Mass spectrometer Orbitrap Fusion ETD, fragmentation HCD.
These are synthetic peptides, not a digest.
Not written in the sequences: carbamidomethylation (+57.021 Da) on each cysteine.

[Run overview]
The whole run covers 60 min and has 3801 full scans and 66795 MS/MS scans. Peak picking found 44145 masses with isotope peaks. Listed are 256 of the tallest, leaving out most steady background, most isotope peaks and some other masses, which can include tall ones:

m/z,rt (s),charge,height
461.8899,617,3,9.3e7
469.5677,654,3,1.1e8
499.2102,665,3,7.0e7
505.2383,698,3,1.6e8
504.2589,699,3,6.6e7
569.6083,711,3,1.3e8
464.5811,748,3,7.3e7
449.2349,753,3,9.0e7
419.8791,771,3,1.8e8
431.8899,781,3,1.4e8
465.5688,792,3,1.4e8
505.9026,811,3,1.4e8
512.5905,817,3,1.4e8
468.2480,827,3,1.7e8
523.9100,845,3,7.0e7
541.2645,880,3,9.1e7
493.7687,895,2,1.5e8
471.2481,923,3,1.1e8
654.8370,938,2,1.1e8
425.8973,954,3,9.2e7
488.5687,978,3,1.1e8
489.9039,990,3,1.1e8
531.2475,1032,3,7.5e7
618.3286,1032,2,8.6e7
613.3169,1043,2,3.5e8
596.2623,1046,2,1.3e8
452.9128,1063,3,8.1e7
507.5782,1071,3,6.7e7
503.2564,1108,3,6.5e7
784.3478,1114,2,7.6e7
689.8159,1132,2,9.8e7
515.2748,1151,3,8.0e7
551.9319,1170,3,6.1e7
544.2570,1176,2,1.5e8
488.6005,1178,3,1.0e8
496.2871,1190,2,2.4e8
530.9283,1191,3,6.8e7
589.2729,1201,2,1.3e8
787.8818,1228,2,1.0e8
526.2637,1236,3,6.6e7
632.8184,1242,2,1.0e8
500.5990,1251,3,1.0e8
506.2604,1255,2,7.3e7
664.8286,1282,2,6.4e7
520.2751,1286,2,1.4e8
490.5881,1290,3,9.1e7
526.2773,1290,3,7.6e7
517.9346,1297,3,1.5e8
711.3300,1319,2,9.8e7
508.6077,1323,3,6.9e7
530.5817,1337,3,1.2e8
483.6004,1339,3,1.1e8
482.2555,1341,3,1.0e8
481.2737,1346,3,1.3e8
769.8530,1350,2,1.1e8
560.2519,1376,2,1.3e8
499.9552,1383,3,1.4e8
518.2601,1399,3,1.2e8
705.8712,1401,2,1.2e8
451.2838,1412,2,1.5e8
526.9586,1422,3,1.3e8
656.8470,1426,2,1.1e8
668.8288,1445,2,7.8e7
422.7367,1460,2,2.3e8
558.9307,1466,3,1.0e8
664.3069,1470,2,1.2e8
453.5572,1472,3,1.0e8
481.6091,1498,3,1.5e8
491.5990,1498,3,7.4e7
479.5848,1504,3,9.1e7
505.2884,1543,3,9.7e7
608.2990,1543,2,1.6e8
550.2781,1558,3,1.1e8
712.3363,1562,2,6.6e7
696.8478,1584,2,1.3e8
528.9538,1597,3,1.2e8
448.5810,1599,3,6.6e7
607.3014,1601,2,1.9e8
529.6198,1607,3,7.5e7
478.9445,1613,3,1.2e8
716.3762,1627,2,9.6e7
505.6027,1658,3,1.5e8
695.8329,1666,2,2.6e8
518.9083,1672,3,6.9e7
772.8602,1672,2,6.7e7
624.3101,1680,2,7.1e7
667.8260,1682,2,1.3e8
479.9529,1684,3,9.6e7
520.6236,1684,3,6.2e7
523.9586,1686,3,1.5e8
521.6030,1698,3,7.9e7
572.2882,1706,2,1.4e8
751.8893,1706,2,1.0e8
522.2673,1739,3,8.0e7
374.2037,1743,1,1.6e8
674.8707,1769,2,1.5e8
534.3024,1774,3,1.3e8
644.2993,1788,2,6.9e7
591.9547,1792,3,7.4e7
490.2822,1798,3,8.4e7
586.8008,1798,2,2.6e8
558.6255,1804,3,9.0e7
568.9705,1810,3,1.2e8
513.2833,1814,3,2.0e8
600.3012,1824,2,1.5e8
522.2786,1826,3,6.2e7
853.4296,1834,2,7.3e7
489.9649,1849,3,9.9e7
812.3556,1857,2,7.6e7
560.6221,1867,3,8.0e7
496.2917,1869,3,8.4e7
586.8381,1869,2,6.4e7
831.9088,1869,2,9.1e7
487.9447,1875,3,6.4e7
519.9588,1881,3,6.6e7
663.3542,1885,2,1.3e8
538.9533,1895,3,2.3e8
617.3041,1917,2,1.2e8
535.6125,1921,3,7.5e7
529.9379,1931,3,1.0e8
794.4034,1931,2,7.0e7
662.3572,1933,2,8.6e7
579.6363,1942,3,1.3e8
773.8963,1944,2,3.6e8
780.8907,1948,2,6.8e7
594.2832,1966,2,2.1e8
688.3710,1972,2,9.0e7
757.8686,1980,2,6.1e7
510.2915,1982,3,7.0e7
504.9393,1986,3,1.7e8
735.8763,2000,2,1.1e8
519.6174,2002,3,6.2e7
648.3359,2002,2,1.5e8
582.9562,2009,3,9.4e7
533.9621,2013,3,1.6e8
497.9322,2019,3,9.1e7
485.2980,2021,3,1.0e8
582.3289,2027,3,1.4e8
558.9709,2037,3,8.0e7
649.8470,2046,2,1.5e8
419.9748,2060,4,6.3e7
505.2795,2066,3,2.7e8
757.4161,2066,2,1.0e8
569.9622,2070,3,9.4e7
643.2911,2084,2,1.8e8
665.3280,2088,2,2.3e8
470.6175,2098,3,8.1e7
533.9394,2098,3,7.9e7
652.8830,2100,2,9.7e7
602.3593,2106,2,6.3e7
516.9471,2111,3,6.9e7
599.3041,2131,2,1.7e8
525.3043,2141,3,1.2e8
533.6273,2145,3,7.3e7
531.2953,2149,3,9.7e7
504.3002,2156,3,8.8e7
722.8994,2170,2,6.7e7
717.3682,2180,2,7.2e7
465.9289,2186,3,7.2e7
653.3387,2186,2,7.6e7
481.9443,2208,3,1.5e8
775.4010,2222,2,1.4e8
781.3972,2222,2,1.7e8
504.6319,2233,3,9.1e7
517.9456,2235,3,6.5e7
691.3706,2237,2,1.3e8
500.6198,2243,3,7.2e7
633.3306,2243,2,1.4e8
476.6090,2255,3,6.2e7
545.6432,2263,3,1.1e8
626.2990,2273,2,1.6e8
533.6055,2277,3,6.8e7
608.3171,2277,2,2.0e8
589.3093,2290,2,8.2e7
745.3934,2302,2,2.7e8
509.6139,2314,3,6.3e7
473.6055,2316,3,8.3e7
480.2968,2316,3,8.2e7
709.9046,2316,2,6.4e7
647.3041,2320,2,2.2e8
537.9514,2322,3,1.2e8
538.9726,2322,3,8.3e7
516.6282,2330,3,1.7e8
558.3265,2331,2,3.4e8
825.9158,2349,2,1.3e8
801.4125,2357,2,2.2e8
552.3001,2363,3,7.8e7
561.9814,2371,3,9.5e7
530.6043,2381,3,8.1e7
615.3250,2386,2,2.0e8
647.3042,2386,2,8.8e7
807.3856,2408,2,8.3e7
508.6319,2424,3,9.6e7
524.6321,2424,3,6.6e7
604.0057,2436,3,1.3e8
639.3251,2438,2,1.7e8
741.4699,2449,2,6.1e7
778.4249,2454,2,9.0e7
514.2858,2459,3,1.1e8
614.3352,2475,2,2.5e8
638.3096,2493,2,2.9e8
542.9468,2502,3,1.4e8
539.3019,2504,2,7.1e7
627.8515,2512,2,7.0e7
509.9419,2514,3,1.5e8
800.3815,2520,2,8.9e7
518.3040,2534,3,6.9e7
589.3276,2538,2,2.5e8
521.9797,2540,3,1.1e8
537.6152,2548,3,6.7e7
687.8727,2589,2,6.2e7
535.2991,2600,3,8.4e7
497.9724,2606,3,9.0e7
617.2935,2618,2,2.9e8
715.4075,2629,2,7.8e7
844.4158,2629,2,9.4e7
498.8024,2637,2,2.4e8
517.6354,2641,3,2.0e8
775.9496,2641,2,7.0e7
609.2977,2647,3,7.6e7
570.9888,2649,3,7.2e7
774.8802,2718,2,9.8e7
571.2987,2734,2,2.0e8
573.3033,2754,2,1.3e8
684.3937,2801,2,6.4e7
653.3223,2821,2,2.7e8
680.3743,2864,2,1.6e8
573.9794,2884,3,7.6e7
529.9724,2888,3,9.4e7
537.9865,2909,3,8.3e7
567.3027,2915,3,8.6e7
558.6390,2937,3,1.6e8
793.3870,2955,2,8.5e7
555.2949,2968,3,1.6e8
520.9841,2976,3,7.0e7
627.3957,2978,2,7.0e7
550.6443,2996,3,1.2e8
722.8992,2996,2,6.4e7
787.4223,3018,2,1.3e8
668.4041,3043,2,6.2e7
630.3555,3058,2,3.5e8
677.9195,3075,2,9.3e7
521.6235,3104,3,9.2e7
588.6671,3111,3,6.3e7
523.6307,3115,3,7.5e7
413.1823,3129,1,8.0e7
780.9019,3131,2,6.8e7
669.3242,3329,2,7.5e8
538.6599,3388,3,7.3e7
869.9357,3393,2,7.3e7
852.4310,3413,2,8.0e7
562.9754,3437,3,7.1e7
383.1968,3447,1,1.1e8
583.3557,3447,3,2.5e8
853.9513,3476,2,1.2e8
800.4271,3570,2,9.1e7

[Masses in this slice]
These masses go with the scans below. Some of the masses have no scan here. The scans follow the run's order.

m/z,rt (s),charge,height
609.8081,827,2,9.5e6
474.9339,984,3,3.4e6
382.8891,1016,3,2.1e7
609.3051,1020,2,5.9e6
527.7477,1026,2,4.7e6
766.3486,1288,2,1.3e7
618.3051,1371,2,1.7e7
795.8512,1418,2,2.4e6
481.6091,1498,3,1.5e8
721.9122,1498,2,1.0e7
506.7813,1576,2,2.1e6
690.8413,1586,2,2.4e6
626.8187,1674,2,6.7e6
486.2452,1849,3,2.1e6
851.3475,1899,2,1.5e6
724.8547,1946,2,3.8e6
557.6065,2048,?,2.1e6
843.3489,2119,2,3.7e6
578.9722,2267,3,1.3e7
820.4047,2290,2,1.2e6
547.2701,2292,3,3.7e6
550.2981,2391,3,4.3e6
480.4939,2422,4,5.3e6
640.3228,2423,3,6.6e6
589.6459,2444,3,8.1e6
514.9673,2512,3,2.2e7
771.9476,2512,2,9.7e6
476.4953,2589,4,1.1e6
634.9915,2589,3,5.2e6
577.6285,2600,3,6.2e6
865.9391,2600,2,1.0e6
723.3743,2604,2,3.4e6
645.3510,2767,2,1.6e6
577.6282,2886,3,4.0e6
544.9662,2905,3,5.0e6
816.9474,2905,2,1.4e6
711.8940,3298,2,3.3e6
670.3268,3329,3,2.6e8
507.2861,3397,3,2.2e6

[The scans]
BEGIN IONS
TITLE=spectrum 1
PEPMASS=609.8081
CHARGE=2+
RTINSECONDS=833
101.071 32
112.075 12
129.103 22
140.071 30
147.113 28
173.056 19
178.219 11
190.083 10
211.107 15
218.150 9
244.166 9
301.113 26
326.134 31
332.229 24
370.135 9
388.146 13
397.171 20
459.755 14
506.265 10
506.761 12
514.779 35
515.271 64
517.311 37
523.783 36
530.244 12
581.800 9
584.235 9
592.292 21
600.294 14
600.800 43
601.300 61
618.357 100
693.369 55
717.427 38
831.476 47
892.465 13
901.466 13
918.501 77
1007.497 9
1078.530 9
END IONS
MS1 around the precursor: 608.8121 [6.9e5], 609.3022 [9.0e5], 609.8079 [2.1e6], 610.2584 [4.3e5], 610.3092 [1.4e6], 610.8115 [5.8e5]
Top hit: GDQSNVTGQGKK, probability 99%
Ion assignments: y1 147.11, y3 332.23, y5 517.31, y6 618.36, y7 717.43, y8 831.48, y9 918.50, y9^2+ 459.76, y10^2+ 523.78, b2 173.06, b3 301.11, b4 388.15, y1-18 129.10, y9-17 901.47, y10-18^2+ 514.78, y10-17^2+ 515.27, b4-18 370.14, b6-17 584.24, prec-18^2+ 600.80, prec-17^2+ 601.30, imm(Q) 101.07

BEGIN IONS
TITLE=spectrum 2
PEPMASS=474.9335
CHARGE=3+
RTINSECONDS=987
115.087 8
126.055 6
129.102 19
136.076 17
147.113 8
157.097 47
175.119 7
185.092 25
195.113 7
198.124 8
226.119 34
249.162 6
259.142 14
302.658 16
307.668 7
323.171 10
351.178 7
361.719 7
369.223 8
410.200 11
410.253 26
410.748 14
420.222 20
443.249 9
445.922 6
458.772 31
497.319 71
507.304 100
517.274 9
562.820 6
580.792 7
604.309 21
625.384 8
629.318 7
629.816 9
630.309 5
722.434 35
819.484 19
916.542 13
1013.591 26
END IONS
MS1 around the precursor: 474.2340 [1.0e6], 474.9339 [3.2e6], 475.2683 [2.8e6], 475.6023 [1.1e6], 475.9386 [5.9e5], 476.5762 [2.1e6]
Top hit: SPPQPPPPQPPRK, probability 99%
Ion assignments: y1 147.11, y4 497.32, y4^2+ 249.16, y5 625.38, y6 722.43, y6^2+ 361.72, y7 819.48, y8 916.54, y8^2+ 458.77, y9 1013.59, y9^2+ 507.30, y12^3+ 445.92, b2 185.09, b4 410.20, b6 604.31, y1-18 129.10, y10-17^2+ 562.82, a2 157.10, int(PP) 195.11, int(PQ-28) 198.12, int(PQ) 226.12, int(PPQ) 323.17, int(PPQP) 420.22, int(PPQPP) 517.27

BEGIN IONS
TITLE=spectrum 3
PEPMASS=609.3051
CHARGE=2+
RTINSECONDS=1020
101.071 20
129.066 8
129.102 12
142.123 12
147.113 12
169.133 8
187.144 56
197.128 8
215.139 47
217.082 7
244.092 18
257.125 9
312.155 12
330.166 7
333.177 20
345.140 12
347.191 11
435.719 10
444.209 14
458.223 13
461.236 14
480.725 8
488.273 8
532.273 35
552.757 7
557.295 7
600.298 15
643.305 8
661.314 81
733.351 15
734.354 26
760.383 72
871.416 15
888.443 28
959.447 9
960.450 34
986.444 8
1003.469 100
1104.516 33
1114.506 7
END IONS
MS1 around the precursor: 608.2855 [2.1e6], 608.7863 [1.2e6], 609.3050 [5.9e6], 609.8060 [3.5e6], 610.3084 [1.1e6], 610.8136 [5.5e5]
Top hit: LTDQVEAQGEK, probability 99%
Ion assignments: y1 147.11, y3 333.18, y4 461.24, y5 532.27, y6 661.31, y7 760.38, y8 888.44, y9 1003.47, y10 1104.52, y10^2+ 552.76, b2 215.14, b3 330.17, b4 458.22, b5 557.30, y1-18 129.10, y4-17 444.21, y6-18 643.31, y8-17 871.42, y8-18^2+ 435.72, y9-17 986.44, b2-18 197.13, b3-18 312.16, a2 187.14, prec-18^2+ 600.30, int(TD) 217.08, int(DQ) 244.09, int(AQG) 257.13, int(TDQ) 345.14, imm(Q) 101.07

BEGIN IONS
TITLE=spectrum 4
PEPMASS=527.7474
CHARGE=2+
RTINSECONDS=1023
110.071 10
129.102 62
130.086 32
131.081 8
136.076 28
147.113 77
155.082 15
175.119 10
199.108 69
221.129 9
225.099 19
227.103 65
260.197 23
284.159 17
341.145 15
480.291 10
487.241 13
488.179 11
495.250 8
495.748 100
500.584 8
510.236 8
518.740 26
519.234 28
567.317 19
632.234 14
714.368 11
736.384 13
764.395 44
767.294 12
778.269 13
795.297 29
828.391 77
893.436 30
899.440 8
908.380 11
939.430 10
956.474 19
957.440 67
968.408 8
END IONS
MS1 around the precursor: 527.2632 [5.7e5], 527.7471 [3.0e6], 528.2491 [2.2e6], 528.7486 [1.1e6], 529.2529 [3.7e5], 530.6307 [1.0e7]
Top hit: PENM(+15.99)SGYIK, probability 99%
Ion assignments: y1 147.11, y2 260.20, y5 567.32, y5^2+ 284.16, y7 828.39, y8 957.44, b2 227.10, b3 341.15, b4 488.18, b6 632.23, b7 795.30, b8 908.38, y1-18 129.10, y1-17 130.09, y7-64 764.40, y8-64 893.44, y8-18 939.43, b7-17 778.27, a2 199.11, a7 767.29, prec-64^2+ 495.75, prec-18^2+ 518.74, prec-17^2+ 519.23, imm(Y) 136.08

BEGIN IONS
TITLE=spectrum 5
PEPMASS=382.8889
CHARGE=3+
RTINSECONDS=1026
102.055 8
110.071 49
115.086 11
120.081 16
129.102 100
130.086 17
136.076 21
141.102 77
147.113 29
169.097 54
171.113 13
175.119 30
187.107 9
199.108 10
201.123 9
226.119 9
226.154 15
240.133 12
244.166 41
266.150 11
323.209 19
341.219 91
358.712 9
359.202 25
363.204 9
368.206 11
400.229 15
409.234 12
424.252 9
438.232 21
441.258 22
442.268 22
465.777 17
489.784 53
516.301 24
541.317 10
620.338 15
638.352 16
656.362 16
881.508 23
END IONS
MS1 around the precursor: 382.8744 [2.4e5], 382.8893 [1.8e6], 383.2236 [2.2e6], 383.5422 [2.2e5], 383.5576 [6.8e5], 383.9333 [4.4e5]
Top hit: PAPPKDVTPPK, probability 99%
Ion assignments: y1 147.11, y2 244.17, y3 341.22, y3^2+ 171.11, y4 442.27, y6 656.36, y8 881.51, y8^2+ 441.26, y9^2+ 489.78, b2 169.10, b3 266.15, b4 363.20, y1-18 129.10, y1-17 130.09, y2-18 226.15, y3-18 323.21, y4-18 424.25, y6-18 638.35, y10-18^2+ 516.30, a2 141.10, int(TP) 199.11, int(VT) 201.12, int(PPKD) 438.23

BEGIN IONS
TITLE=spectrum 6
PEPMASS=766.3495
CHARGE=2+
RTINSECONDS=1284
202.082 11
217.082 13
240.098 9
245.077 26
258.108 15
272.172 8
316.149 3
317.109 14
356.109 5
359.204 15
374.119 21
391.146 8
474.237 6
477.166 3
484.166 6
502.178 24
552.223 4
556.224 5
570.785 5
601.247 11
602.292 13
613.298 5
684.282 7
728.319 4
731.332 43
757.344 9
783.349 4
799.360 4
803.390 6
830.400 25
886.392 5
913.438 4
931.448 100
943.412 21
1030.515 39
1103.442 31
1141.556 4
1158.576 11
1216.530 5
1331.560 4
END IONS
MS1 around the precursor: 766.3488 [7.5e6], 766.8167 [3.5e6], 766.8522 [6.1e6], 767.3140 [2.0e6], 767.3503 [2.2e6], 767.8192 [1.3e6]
Top hit: DEEQVTVEQDSPR, probability 99%
Ion assignments: y2 272.17, y3 359.20, y5 602.29, y6 731.33, y7 830.40, y8 931.45, y9 1030.52, y10 1158.58, b2 245.08, b3 374.12, b4 502.18, b5 601.25, y8-18 913.44, y10-17 1141.56, y10-18^2+ 570.79, b3-18 356.11, b4-18 484.17, b6-18 684.28, b7-18 783.35, a2 217.08, prec-18^2+ 757.34, int(EQ-18) 240.10, int(EQ) 258.11

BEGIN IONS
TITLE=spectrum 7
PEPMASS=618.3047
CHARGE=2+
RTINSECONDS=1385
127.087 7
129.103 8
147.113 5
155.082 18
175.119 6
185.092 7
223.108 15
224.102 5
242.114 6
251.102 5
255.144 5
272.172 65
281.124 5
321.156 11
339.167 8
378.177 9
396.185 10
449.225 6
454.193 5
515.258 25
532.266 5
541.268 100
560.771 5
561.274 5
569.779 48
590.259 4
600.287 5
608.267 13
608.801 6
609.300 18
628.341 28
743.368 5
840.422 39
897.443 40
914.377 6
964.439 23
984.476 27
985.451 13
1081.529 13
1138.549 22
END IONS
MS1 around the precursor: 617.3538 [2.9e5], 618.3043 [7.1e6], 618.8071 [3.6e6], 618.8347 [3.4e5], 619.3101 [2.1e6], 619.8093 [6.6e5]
Top hit: PGPSGPDLGGEPR, probability 99%
Ion assignments: y1 175.12, y2 272.17, y5 515.26, y6 628.34, y7 743.37, y8 840.42, y9 897.44, y9^2+ 449.23, y10 984.48, y11 1081.53, y11^2+ 541.27, y12 1138.55, y12^2+ 569.78, b2 155.08, b4 339.17, b5 396.19, b7 608.27, b11 964.44, y2-17 255.14, y11-18^2+ 532.27, y12-18^2+ 560.77, b4-18 321.16, b5-18 378.18, b7-18 590.26, a2 127.09, prec-18^2+ 609.30, int(PS) 185.09, int(GPS-18) 224.10, int(GPS) 242.11, int(PSGPD) 454.19, y12-18^2+ M+1 561.27

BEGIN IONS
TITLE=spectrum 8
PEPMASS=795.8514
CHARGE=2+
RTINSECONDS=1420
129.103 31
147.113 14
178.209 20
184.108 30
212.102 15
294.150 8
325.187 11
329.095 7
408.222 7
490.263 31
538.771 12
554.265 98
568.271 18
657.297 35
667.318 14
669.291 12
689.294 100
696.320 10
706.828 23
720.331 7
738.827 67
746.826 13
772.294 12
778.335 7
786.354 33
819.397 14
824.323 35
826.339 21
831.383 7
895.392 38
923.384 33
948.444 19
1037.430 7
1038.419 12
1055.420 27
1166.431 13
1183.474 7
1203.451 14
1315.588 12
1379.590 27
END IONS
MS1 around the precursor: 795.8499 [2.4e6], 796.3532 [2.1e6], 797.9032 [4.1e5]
Top hit: NPPVQCPEDPYM(+15.99)K, probability 99%
Ion assignments: y1 147.11, y2 294.15, y4 554.27, y5 669.29, y7 895.39, y8 1055.42, y9 1183.47, y11 1379.59, y12^2+ 738.83, b2 212.10, b4 408.22, b6 696.32, b9 1037.43, y1-18 129.10, y4-64 490.26, y7-64 831.38, y9-17 1166.43, y11-64 1315.59, y12-64^2+ 706.83, a2 184.11, int(PVQ) 325.19

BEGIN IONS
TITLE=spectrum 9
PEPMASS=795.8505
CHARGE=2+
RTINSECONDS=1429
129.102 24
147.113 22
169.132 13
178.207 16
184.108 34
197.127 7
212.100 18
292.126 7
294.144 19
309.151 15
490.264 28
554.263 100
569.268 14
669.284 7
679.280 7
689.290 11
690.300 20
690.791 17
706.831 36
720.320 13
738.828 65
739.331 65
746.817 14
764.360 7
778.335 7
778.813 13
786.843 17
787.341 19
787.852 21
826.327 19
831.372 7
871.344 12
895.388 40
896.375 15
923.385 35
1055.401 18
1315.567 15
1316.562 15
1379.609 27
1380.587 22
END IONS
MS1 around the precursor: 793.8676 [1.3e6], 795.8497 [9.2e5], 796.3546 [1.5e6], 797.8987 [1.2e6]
The same precursor as scan 8 and at about the same time. Shared peaks include that scan's y1, y2, y4, y5, y7, y8, y11 and y12^2+.
Top hit: NPPVQCPEDPYM(+15.99)K, probability 99%
Ion assignments: y1 147.11, y2 294.14, y4 554.26, y5 669.28, y7 895.39, y8 1055.40, y11 1379.61, y11^2+ 690.30, y12^2+ 738.83, b2 212.10, b3 309.15, y1-18 129.10, y4-64 490.26, y12-64^2+ 706.83, b3-17 292.13, b6-17 679.28, b12-64 1380.59, a2 184.11, prec-18^2+ 786.84, prec-17^2+ 787.34, int(PV-28) 169.13, int(PV) 197.13, y11^2+ M+1 690.79, y12^2+ M+1 739.33, prec-17^2+ M+1 787.85

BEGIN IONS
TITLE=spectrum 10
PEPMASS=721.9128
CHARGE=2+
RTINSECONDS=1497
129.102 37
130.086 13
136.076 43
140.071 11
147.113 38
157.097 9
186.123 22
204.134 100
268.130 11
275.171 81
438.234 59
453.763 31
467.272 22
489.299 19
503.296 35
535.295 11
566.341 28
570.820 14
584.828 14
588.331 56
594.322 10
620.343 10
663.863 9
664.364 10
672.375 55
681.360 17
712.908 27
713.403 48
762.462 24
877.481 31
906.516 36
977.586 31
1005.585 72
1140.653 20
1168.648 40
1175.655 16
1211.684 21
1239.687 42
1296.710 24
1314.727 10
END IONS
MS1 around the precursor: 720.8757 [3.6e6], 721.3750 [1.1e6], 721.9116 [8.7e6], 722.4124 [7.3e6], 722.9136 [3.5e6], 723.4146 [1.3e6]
Top hit: VPNRVPVSGVYAGK, probability 99%
Ion assignments: y1 147.11, y2 204.13, y3 275.17, y4 438.23, y6 594.32, y7 681.36, y9 877.48, y13^2+ 672.38, b4 467.27, b5 566.34, b7 762.46, b9 906.52, b9^2+ 453.76, b10 1005.59, b10^2+ 503.30, b11 1168.65, b11^2+ 584.83, b12 1239.69, b12^2+ 620.34, b13 1296.71, y1-18 129.10, y1-17 130.09, y2-18 186.12, y13-17^2+ 663.86, a10 977.59, a11 1140.65, a12 1211.68, prec-18^2+ 712.91, prec-17^2+ 713.40, int(GV) 157.10, imm(Y) 136.08, y13-17^2+ M+1 664.36

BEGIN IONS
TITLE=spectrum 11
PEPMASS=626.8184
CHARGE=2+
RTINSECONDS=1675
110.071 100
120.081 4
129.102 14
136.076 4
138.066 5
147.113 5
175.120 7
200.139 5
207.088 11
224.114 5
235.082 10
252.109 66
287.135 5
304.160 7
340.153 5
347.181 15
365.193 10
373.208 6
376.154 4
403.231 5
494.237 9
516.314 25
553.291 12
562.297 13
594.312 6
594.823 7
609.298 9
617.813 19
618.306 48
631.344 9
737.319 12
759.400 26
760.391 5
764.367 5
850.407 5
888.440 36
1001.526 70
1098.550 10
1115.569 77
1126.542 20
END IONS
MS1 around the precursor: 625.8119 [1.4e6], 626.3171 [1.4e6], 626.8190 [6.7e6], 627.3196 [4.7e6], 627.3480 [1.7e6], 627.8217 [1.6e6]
Top hit: HNLEQDLVRE, probability 99%
Ion assignments: y2 304.16, y3 403.23, y4 516.31, y5 631.34, y6 759.40, y7 888.44, y8 1001.53, y9 1115.57, b2 252.11, b3 365.19, b4 494.24, b6 737.32, b7 850.41, b9^2+ 553.29, y2-17 287.14, y9-17 1098.55, b2-17 235.08, b3-18 347.18, a2 224.11, prec-18^2+ 617.81, prec-17^2+ 618.31, imm(H) 110.07, y6 M+1 760.39

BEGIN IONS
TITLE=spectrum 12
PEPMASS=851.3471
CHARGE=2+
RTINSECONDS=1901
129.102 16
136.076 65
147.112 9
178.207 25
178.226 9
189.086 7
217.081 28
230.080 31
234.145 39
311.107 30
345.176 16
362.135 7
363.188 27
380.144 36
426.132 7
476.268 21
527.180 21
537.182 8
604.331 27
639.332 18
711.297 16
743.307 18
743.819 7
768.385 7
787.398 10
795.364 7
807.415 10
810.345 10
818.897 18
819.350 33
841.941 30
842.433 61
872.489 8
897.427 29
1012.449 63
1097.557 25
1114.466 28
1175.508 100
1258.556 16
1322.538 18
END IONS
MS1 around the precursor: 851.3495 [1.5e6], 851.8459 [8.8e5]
Top hit: TDYM(+15.99)YDEEYLESK, probability 99%
Ion assignments: y1 147.11, y2 234.15, y3 363.19, y4 476.27, y5 639.33, y6 768.39, y7 897.43, y8 1012.45, y9 1175.51, y10 1322.54, y11^2+ 743.31, b2 217.08, b3 380.14, b4 527.18, y1-18 129.10, y3-18 345.18, y10-64 1258.56, y11-64^2+ 711.30, b3-18 362.14, a2 189.09, prec-64^2+ 819.35, int(YM(+15.99)) 311.11, int(DYM(+15.99)) 426.13, int(YDEE) 537.18, imm(Y) 136.08, y11^2+ M+1 743.82

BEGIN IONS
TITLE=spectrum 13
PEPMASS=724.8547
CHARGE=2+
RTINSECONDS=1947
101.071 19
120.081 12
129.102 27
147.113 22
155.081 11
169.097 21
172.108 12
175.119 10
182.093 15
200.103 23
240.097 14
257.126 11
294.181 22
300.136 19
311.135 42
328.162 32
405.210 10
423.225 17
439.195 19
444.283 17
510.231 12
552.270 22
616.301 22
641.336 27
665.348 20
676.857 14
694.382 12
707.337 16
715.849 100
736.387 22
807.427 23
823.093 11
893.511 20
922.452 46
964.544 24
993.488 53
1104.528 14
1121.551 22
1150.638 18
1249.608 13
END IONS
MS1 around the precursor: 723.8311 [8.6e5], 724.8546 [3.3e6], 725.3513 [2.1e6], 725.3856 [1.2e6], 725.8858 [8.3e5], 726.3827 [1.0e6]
Top hit: QAQQADAALEEFK, probability 99%
Ion assignments: y1 147.11, y2 294.18, y3 423.23, y4 552.27, y5 665.35, y6 736.39, y7 807.43, y8 922.45, y9 993.49, y10 1121.55, y11 1249.61, b2 200.10, b3 328.16, y1-18 129.10, y3-18 405.21, y10-17 1104.53, y11-18^2+ 616.30, b2-18 182.09, b3-17 311.14, b4-17 439.20, b5-17 510.23, a1 101.07, a2 172.11, prec-18^2+ 715.85, int(QQ) 257.13, imm(F) 120.08

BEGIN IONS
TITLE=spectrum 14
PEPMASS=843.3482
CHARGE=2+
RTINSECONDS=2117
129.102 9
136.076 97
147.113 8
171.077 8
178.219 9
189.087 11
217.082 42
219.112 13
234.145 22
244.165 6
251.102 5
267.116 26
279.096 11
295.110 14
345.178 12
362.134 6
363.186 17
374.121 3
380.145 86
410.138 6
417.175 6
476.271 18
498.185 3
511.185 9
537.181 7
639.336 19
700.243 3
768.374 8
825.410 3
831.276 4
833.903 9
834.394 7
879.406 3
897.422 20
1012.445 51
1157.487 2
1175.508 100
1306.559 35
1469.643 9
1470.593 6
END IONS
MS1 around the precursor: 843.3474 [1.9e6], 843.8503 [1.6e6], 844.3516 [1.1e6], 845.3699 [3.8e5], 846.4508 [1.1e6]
Compared with scan 12, the neutral mass is about 16.00 Da lighter. The peaks in common include that scan's y2, y3, y4, y5, y6, y7, y8 and y9. Moved by the same mass: that scan's b4 to 511.19, y10 to 1306.56.
Top hit: TDYMYDEEYLESK, probability 99%
Ion assignments: y1 147.11, y2 234.15, y3 363.19, y4 476.27, y5 639.34, y6 768.37, y7 897.42, y8 1012.45, y9 1175.51, y10 1306.56, b2 217.08, b3 380.15, b4 511.19, y1-18 129.10, y3-18 345.18, y7-18 879.41, b3-18 362.13, a2 189.09, int(DY-28) 251.10, int(YM-28) 267.12, int(DY) 279.10, int(YM) 295.11, int(DEE) 374.12, int(DYM) 410.14, int(YDEE) 537.18, imm(Y) 136.08

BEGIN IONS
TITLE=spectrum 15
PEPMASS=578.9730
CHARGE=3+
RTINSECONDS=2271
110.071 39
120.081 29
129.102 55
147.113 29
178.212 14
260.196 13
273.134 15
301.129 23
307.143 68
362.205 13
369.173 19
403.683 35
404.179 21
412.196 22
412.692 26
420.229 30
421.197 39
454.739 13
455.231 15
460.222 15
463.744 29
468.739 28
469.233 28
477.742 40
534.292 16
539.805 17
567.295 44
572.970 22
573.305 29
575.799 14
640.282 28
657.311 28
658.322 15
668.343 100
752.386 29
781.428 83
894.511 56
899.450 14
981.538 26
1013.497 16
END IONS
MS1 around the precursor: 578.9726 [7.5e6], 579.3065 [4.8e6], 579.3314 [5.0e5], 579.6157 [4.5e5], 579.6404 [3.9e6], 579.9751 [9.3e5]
Top hit: HYKNNPSLITFLCK, probability 99%
Ion assignments: y1 147.11, y2 307.14, y3 420.23, y4 567.30, y5 668.34, y6 781.43, y7 894.51, y8 981.54, y9^2+ 539.81, b2 301.13, b5 657.31, b7^2+ 421.20, b8^2+ 477.74, y1-18 129.10, b3-17 412.20, b5-17 640.28, b6-17^2+ 369.17, b7-17^2+ 412.69, b8-18^2+ 468.74, b8-17^2+ 469.23, b10-18^2+ 575.80, a2 273.13, prec-18^3+ 572.97, int(ITF) 362.21, imm(H) 110.07, imm(F) 120.08, prec-18^3+ M+1 573.31, b5 M+1 658.32

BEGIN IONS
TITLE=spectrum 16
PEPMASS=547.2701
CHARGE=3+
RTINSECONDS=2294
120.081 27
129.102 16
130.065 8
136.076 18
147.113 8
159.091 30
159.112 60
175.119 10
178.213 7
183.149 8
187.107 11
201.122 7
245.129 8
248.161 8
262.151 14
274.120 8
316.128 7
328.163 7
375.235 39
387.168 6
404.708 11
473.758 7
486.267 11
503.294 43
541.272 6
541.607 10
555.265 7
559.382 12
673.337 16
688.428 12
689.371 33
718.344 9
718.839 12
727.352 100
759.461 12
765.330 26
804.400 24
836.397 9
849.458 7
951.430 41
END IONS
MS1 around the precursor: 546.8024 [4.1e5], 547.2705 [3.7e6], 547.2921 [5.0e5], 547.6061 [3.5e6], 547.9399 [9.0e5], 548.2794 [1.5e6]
Top hit: SVGRSWYDWQLSR, probability 99%
Ion assignments: y1 175.12, y2 262.15, y3 375.24, y4 503.29, y5 689.37, y6 804.40, y11^2+ 727.35, b2 187.11, b6 673.34, b7 836.40, b8 951.43, y4-17 486.27, y11-18^2+ 718.34, y11-17^2+ 718.84, a2 159.11, prec-18^3+ 541.27, int(LS) 201.12, int(SW) 274.12, imm(Y) 136.08, imm(W) 159.09, prec-18^3+ M+1 541.61

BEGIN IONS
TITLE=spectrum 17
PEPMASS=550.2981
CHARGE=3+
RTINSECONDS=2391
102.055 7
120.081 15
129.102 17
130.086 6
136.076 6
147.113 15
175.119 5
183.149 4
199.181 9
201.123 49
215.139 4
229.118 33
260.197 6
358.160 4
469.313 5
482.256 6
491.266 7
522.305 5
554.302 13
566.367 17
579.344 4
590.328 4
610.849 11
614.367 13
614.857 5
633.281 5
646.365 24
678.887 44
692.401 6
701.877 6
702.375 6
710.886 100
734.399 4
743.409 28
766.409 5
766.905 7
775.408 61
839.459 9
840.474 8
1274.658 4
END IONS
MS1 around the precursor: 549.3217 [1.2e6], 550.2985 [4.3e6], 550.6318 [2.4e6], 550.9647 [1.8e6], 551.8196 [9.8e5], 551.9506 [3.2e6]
Top hit: VEEAITRM(+15.99)LVCALK, probability 99%
Ion assignments: y1 147.11, y2 260.20, y4 491.27, y5 590.33, y9^2+ 554.30, y10^2+ 610.85, y11^2+ 646.37, y12^2+ 710.89, y13^2+ 775.41, b2 229.12, b3 358.16, y1-18 129.10, y1-17 130.09, y9-64^2+ 522.31, y11-64^2+ 614.37, y12-64^2+ 678.89, y12-18^2+ 701.88, y12-17^2+ 702.38, y13-64^2+ 743.41, y13-18^2+ 766.41, a2 201.12, int(IT) 215.14, imm(E) 102.06, y13-18^2+ M+1 766.91

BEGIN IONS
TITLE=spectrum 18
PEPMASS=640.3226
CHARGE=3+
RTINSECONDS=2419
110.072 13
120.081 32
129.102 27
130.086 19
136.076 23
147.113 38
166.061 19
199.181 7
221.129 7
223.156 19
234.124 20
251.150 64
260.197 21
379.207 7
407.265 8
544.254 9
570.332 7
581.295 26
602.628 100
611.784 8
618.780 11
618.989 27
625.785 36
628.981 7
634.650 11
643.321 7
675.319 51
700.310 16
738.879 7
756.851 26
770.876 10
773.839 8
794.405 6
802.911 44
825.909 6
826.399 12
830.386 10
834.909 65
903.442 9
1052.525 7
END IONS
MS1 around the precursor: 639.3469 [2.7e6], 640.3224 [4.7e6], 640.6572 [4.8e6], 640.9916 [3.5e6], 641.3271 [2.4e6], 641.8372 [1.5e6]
Top hit: LHQM(+15.99)EREFYVYFLK, probability 99%
Ion assignments: y1 147.11, y2 260.20, y3 407.27, y4 570.33, y11^2+ 770.88, y12^2+ 834.91, y13^2+ 903.44, y13^3+ 602.63, b2 251.15, b3 379.21, b8^2+ 544.25, b9^2+ 625.79, b10^2+ 675.32, b11^2+ 756.85, b12^2+ 830.39, y1-18 129.10, y1-17 130.09, y11-64^2+ 738.88, y12-64^2+ 802.91, y12-18^2+ 825.91, y12-17^2+ 826.40, a2 223.16, prec-64^3+ 618.99, prec-17^3+ 634.65, imm(H) 110.07, imm(F) 120.08, imm(Y) 136.08

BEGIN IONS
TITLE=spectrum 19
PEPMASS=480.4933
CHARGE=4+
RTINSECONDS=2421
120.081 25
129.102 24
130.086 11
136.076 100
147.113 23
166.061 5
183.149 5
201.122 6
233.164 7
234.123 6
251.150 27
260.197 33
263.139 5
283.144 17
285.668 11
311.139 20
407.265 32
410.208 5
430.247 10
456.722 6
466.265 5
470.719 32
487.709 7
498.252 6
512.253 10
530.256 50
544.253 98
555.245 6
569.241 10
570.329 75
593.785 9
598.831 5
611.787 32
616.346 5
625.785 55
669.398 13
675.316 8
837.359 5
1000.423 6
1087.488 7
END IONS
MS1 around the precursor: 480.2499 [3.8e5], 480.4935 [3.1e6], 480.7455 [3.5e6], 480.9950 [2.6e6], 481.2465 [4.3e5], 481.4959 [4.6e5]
Same neutral mass as scan 18, at another charge and at about the same time. Shared peaks include that scan's b2, b8^2+, b9^2+, b10^2+, y1, y2, y3 and y4.
Top hit: LHQM(+15.99)EREFYVYFLK, probability 99%
Ion assignments: y1 147.11, y2 260.20, y3 407.27, y4 570.33, y4^2+ 285.67, y5 669.40, b2 251.15, b7^2+ 470.72, b8^2+ 544.25, b9^2+ 625.79, b10^2+ 675.32, y1-18 129.10, y1-17 130.09, int(YV) 263.14, int(FY-28) 283.14, int(FY) 311.14, int(FYV) 410.21, imm(F) 120.08, imm(Y) 136.08

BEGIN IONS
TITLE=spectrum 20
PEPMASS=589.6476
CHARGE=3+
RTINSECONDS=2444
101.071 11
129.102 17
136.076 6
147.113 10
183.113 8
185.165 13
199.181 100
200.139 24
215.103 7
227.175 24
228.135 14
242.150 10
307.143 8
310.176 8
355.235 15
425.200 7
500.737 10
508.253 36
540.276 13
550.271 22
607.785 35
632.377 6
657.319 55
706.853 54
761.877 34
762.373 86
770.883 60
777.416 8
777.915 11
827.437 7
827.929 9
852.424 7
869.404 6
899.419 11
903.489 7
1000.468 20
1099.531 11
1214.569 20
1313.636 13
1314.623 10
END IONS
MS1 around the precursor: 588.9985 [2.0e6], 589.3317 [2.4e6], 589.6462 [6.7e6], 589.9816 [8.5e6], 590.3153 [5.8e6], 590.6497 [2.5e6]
Top hit: LIQVVDVTWRYSCK, probability 99%
Ion assignments: y1 147.11, y2 307.14, y6 899.42, y7 1000.47, y7^2+ 500.74, y8 1099.53, y8^2+ 550.27, y9 1214.57, y9^2+ 607.79, y10 1313.64, y10^2+ 657.32, y11^2+ 706.85, y12^2+ 770.88, b2 227.18, b3 355.24, y1-18 129.10, y12-18^2+ 761.88, y12-17^2+ 762.37, a2 199.18, int(QV-28) 200.14, int(VD) 215.10, int(QV) 228.14, int(IQ) 242.15, imm(Q) 101.07, imm(Y) 136.08, y10 M+1 1314.62

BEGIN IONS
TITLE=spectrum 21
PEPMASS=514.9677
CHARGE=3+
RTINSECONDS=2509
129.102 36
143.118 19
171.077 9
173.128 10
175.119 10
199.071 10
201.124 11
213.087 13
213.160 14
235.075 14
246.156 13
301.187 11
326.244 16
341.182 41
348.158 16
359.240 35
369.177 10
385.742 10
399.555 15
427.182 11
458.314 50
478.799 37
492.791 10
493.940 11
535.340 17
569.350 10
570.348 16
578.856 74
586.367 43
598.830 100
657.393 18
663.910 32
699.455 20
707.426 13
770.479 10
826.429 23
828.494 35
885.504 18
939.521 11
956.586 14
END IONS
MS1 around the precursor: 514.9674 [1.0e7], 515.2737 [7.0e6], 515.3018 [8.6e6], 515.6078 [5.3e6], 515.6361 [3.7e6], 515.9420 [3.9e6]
Top hit: ESGISLKEIQVLAR, probability 99%
Ion assignments: y1 175.12, y2 246.16, y3 359.24, y4 458.31, y5 586.37, y6 699.46, y7 828.49, y8 956.59, y8^2+ 478.80, y9^2+ 535.34, y10^2+ 578.86, y12^2+ 663.91, y13^2+ 707.43, y10-17^2+ 570.35, b2-18 199.07, b4-18 369.18, b8-18 826.43, b9-18 939.52, int(IS-28) 173.13, int(IS) 201.12, int(VL) 213.16
Further peaks fit a co-eluting peptide: M(+15.99)SLPDVDLDLKGPK, 3+, precursor 515.27. Ions: b2 235.08, y3 301.19, b3 348.16, y6 657.39, y7 770.48, y8 885.50

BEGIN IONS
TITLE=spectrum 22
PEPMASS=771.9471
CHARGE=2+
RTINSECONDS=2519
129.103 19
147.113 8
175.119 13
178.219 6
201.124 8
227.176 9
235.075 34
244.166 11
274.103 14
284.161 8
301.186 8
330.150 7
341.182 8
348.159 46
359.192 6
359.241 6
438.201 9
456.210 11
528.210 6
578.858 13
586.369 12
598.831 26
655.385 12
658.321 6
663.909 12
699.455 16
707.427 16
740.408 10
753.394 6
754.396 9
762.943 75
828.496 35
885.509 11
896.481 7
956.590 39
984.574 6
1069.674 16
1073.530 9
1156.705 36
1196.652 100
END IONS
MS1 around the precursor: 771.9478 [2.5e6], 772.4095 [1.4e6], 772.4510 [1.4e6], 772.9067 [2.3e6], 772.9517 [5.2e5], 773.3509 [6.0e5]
Same neutral mass as scan 21, in a different charge state and at about the same time. Shared peaks include that scan's y3, y5, y6, y7, y8, y10^2+, y12^2+ and y13^2+.
Top hit: ESGISLKEIQVLAR, probability 99%
Ion assignments: y1 175.12, y3 359.24, y5 586.37, y6 699.46, y7 828.50, y8 956.59, y9 1069.67, y10 1156.71, y10^2+ 578.86, y12^2+ 663.91, y13^2+ 707.43, b3 274.10, b5-18 456.21, prec-18^2+ 762.94, int(IS) 201.12

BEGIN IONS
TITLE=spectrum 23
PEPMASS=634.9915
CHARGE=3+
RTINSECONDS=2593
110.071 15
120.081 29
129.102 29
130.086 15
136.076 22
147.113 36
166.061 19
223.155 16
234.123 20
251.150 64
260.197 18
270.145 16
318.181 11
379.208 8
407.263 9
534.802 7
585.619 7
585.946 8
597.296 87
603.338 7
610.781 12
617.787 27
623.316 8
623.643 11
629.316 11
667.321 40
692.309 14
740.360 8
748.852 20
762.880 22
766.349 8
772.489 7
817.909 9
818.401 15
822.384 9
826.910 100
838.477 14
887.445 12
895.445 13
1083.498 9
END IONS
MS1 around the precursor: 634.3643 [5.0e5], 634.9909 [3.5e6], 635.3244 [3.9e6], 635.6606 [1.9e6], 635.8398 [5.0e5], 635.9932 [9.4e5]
Compared with scan 19, this peptide measures about 15.99 Da lighter. Recurring here: scan 19's b2, y1, y2 and y3. Shifted by that mass, divided by the ion's charge: that scan's b9^2+ to 617.79, b10^2+ to 667.32.
Top hit: LHQMEREFYVYFLK, probability 99%
Ion assignments: y1 147.11, y2 260.20, y3 407.26, y11^2+ 762.88, y12^2+ 826.91, y13^2+ 895.45, y13^3+ 597.30, b2 251.15, b3 379.21, b9^2+ 617.79, b10^2+ 667.32, b11^2+ 748.85, b12^2+ 822.38, y1-18 129.10, y1-17 130.09, y12-18^2+ 817.91, y12-17^2+ 818.40, a2 223.16, prec-17^3+ 629.32, imm(H) 110.07, imm(F) 120.08, imm(Y) 136.08

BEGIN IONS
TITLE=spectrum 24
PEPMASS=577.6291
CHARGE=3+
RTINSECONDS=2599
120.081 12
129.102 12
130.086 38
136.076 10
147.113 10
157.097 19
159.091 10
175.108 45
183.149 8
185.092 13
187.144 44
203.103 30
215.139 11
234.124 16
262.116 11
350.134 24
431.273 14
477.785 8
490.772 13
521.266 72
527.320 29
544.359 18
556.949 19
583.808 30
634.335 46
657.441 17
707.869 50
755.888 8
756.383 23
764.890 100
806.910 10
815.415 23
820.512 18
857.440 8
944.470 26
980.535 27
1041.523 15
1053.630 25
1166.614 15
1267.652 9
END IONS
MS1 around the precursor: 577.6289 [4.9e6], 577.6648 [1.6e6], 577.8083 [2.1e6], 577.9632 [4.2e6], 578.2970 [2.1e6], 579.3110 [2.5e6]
Top hit: TTNFTWCYLLRQK, probability 99%
Ion assignments: y1 147.11, y3 431.27, y4 544.36, y5 657.44, y6 820.51, y7 980.54, y7^2+ 490.77, y8 1166.61, y8^2+ 583.81, y9 1267.65, y9^2+ 634.34, y10^2+ 707.87, y11^2+ 764.89, y12^2+ 815.42, b2 203.10, y1-18 129.10, y1-17 130.09, y11-18^2+ 755.89, y11-17^2+ 756.38, b2-18 185.09, a2 175.11, int(NF-28) 234.12, int(NF) 262.12, imm(F) 120.08, imm(Y) 136.08, imm(W) 159.09

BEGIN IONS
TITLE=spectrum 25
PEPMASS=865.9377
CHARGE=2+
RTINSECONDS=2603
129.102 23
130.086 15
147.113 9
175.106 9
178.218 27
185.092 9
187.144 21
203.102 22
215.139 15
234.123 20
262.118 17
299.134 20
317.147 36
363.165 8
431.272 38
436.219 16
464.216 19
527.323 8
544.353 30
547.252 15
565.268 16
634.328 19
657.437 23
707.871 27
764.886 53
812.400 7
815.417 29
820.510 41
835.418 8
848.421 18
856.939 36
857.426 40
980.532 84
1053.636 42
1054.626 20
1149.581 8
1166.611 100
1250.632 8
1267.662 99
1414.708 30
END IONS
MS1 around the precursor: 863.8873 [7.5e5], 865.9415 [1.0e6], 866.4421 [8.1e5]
The same neutral mass as scan 24, at another charge and at about the same time. Recurring here: scan 24's y6, y7, y8, y9, y9^2+, y10^2+, y11^2+ and y12^2+.
Top hit: TTNFTWCYLLRQK, probability 99%
Ion assignments: y1 147.11, y3 431.27, y4 544.35, y5 657.44, y6 820.51, y7 980.53, y8 1166.61, y9 1267.66, y9^2+ 634.33, y10 1414.71, y10^2+ 707.87, y11^2+ 764.89, y12^2+ 815.42, b2 203.10, b3 317.15, b4 464.22, b5 565.27, y1-18 129.10, y1-17 130.09, y4-17 527.32, y8-17 1149.58, y9-17 1250.63, b2-18 185.09, b3-18 299.13, b5-18 547.25, a2 175.11, a4 436.22, prec-18^2+ 856.94, prec-17^2+ 857.43, int(NF-28) 234.12, int(NF) 262.12, int(TNF) 363.17

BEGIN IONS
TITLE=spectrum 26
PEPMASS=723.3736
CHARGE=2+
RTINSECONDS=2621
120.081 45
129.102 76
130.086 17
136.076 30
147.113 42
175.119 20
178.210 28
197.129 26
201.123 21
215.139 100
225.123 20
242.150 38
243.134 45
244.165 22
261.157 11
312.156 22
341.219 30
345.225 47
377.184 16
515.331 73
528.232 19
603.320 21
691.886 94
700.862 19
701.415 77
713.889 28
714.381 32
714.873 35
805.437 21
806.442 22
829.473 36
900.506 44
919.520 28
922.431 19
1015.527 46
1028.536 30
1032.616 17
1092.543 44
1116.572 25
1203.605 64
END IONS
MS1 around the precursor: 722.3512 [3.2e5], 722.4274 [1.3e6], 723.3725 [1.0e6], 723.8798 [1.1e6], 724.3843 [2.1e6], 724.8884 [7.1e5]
Top hit: ELSTDAQWGIRLG, probability 99%
Ion assignments: y3 345.23, y5 515.33, y6 701.42, y7 829.47, y8 900.51, y9 1015.53, y10 1116.57, y11 1203.61, b2 243.13, b2-18 225.12, b3-18 312.16, b5-18 528.23, a2 215.14, prec-18^2+ 714.38, prec-17^2+ 714.87, int(LS) 201.12

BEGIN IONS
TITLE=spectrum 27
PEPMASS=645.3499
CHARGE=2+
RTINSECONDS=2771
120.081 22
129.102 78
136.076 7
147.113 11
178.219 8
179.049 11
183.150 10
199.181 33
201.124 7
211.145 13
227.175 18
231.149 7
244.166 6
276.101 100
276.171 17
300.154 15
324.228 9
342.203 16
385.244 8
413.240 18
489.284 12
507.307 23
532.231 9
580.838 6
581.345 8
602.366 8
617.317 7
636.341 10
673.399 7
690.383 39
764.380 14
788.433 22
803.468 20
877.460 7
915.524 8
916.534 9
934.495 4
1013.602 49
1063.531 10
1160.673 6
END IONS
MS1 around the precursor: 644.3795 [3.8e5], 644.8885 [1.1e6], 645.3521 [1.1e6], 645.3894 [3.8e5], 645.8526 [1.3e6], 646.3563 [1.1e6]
Top hit: ILDAIFKNVPC, probability 99%
Ion assignments: y1 179.05, y2 276.10, y5 617.32, y6 764.38, y7 877.46, y9 1063.53, b2 227.18, b3 342.20, b4 413.24, b6 673.40, b8 915.52, a2 199.18, a4 385.24, prec-18^2+ 636.34, int(FK) 276.17, int(LDA) 300.15, int(FKNV) 489.28, imm(F) 120.08

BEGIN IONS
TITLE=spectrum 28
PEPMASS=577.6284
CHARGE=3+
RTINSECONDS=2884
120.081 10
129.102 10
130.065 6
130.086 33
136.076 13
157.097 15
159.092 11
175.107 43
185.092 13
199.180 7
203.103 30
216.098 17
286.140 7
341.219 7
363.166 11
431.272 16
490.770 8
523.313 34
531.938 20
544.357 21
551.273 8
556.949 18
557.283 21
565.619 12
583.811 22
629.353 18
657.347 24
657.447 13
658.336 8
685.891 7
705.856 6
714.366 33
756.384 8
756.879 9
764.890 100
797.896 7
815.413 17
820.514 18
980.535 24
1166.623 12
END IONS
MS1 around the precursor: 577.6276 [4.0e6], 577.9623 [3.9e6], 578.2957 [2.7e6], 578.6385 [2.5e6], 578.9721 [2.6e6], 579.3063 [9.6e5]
Same precursor as scan 24, but 5 min later. Shared peaks include scan 24's y4, y5, y7, y7^2+, y8, y8^2+, y11^2+ and y12^2+.
Top hit: TTNFTWCYLLRQK, probability 99%
Ion assignments: y3 431.27, y4 544.36, y5 657.45, y7 980.54, y7^2+ 490.77, y8 1166.62, y8^2+ 583.81, y11^2+ 764.89, y12^2+ 815.41, b2 203.10, y1-18 129.10, y1-17 130.09, y11-17^2+ 756.38, b2-18 185.09, a2 175.11, int(TN) 216.10, int(TNF) 363.17, imm(F) 120.08, imm(Y) 136.08, imm(W) 159.09, y11-17^2+ M+1 756.88

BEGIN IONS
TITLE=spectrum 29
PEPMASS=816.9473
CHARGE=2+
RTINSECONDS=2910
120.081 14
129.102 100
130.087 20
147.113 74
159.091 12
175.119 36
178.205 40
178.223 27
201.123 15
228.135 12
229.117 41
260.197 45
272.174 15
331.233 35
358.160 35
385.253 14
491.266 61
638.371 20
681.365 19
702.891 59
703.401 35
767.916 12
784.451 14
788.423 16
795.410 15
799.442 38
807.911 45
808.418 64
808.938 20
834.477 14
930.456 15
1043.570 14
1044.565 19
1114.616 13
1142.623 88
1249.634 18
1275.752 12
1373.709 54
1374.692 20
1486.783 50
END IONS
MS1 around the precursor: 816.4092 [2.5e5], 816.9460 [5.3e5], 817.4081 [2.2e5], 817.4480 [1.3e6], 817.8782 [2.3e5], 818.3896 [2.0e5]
Against scan 17, the neutral mass is about 15.99 Da lighter. The peaks in common include that scan's b2, b3, y1, y2 and y4. Shifted by that mass, divided by the ion's charge: scan 17's y11^2+ to 638.37, y12^2+ to 702.89.
Top hit: VEEAITRMLVCALK, probability 98%
Ion assignments: y1 147.11, y2 260.20, y3 331.23, y4 491.27, y6 703.40, y7 834.48, y11 1275.75, y11^2+ 638.37, y12^2+ 702.89, b2 229.12, b3 358.16, b7 799.44, b8 930.46, b9 1043.57, b10 1142.62, b12 1373.71, b13 1486.78, y1-18 129.10, y1-17 130.09, a2 201.12, prec-17^2+ 808.42, b9 M+1 1044.57, b12 M+1 1374.69

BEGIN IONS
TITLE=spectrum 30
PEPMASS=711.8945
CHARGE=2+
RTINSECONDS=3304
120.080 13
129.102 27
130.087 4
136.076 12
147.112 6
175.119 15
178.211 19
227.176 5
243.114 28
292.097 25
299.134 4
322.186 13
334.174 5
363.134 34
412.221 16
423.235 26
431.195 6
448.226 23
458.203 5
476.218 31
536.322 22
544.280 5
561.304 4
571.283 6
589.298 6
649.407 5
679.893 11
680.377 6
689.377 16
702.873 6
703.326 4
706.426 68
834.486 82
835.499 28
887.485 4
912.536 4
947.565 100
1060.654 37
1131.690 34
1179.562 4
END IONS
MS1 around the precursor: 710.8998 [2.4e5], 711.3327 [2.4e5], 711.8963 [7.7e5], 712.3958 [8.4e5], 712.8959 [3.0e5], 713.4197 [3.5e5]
Top hit: SGM(+15.99)ALLQGLLTFR, probability 99%
Ion assignments: y1 175.12, y2 322.19, y3 423.24, y4 536.32, y5 649.41, y6 706.43, y7 834.49, y8 947.57, y9 1060.65, y10 1131.69, b3 292.10, b4 363.13, b5 476.22, b6 589.30, b4-64 299.13, b5-64 412.22, b5-18 458.20, a5 448.23, a6 561.30, prec-64^2+ 679.89, int(LL) 227.18, imm(F) 120.08, y7 M+1 835.50

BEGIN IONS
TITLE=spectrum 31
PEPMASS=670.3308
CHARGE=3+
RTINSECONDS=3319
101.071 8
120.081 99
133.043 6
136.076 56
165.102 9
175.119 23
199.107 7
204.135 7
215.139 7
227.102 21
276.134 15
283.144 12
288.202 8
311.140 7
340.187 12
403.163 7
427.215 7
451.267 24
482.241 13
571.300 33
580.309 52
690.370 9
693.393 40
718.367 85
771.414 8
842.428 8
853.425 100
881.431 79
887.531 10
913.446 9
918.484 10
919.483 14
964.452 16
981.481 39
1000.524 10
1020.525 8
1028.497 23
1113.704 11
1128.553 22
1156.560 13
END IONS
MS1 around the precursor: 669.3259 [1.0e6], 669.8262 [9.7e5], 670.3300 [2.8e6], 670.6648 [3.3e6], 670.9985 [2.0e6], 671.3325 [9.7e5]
Top hit: RDWLFYFQCIEYIR, probability 99%
Ion assignments: y1 175.12, y2 288.20, y3 451.27, y4 580.31, y5 693.39, y6 853.43, y6^2+ 427.22, y7 981.48, y8 1128.55, b4 571.30, b5 718.37, b6 881.43, b7 1028.50, b8 1156.56, y7-17 964.45, y7-18^2+ 482.24, a5 690.37, int(FQ) 276.13, int(FY-28) 283.14, int(FY) 311.14, int(CIE) 403.16, imm(Q) 101.07, imm(F) 120.08, imm(C(cam)) 133.04, imm(Y) 136.08

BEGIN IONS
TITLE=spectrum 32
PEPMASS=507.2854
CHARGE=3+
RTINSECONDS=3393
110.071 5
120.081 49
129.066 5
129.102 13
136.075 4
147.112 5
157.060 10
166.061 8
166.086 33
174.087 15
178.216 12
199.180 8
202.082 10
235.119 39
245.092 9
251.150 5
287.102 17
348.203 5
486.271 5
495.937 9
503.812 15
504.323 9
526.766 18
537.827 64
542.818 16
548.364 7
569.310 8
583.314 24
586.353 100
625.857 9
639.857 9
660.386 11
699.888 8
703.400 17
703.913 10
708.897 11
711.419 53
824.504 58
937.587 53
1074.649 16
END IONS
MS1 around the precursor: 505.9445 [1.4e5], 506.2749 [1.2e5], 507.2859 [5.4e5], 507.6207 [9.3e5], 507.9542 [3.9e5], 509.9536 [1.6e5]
Top hit: NSFPHLLYRLLF, probability 99%
Ion assignments: y1 166.09, y5 711.42, y6 824.50, y7 937.59, y8 1074.65, y8^2+ 537.83, y9^2+ 586.35, y11^2+ 703.40, b2 202.08, a2 174.09, int(PH) 235.12, int(HL) 251.15, int(PHL) 348.20, imm(H) 110.07, imm(F) 120.08, imm(Y) 136.08, y11^2+ M+1 703.91

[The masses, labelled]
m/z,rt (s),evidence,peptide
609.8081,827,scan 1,GDQSNVTGQGKK
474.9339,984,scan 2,SPPQPPPPQPPRK
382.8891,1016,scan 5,PAPPKDVTPPK
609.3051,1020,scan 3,LTDQVEAQGEK
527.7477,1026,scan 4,PENM(+15.99)SGYIK
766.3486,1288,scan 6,DEEQVTVEQDSPR
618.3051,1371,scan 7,PGPSGPDLGGEPR
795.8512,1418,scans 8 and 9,NPPVQCPEDPYM(+15.99)K
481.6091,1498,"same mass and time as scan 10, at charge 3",VPNRVPVSGVYAGK
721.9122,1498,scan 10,VPNRVPVSGVYAGK
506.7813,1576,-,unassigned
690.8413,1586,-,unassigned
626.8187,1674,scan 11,HNLEQDLVRE
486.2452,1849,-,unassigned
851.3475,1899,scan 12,TDYM(+15.99)YDEEYLESK
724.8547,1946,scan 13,QAQQADAALEEFK
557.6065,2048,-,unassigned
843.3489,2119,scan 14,TDYMYDEEYLESK
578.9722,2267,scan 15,HYKNNPSLITFLCK
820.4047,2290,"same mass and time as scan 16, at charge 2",SVGRSWYDWQLSR
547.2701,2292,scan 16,SVGRSWYDWQLSR
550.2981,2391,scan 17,VEEAITRM(+15.99)LVCALK
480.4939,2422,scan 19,LHQM(+15.99)EREFYVYFLK
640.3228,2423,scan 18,LHQM(+15.99)EREFYVYFLK
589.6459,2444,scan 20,LIQVVDVTWRYSCK
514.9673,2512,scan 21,ESGISLKEIQVLAR
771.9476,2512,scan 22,ESGISLKEIQVLAR
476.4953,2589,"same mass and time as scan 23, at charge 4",LHQMEREFYVYFLK
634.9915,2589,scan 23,LHQMEREFYVYFLK
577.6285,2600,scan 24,TTNFTWCYLLRQK
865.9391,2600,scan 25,TTNFTWCYLLRQK
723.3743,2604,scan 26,ELSTDAQWGIRLG
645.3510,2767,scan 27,ILDAIFKNVPC
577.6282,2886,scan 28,TTNFTWCYLLRQK
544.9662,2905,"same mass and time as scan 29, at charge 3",VEEAITRMLVCALK
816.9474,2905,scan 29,VEEAITRMLVCALK
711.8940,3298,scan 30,SGM(+15.99)ALLQGLLTFR
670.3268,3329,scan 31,RDWLFYFQCIEYIR
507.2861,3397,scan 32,NSFPHLLYRLLF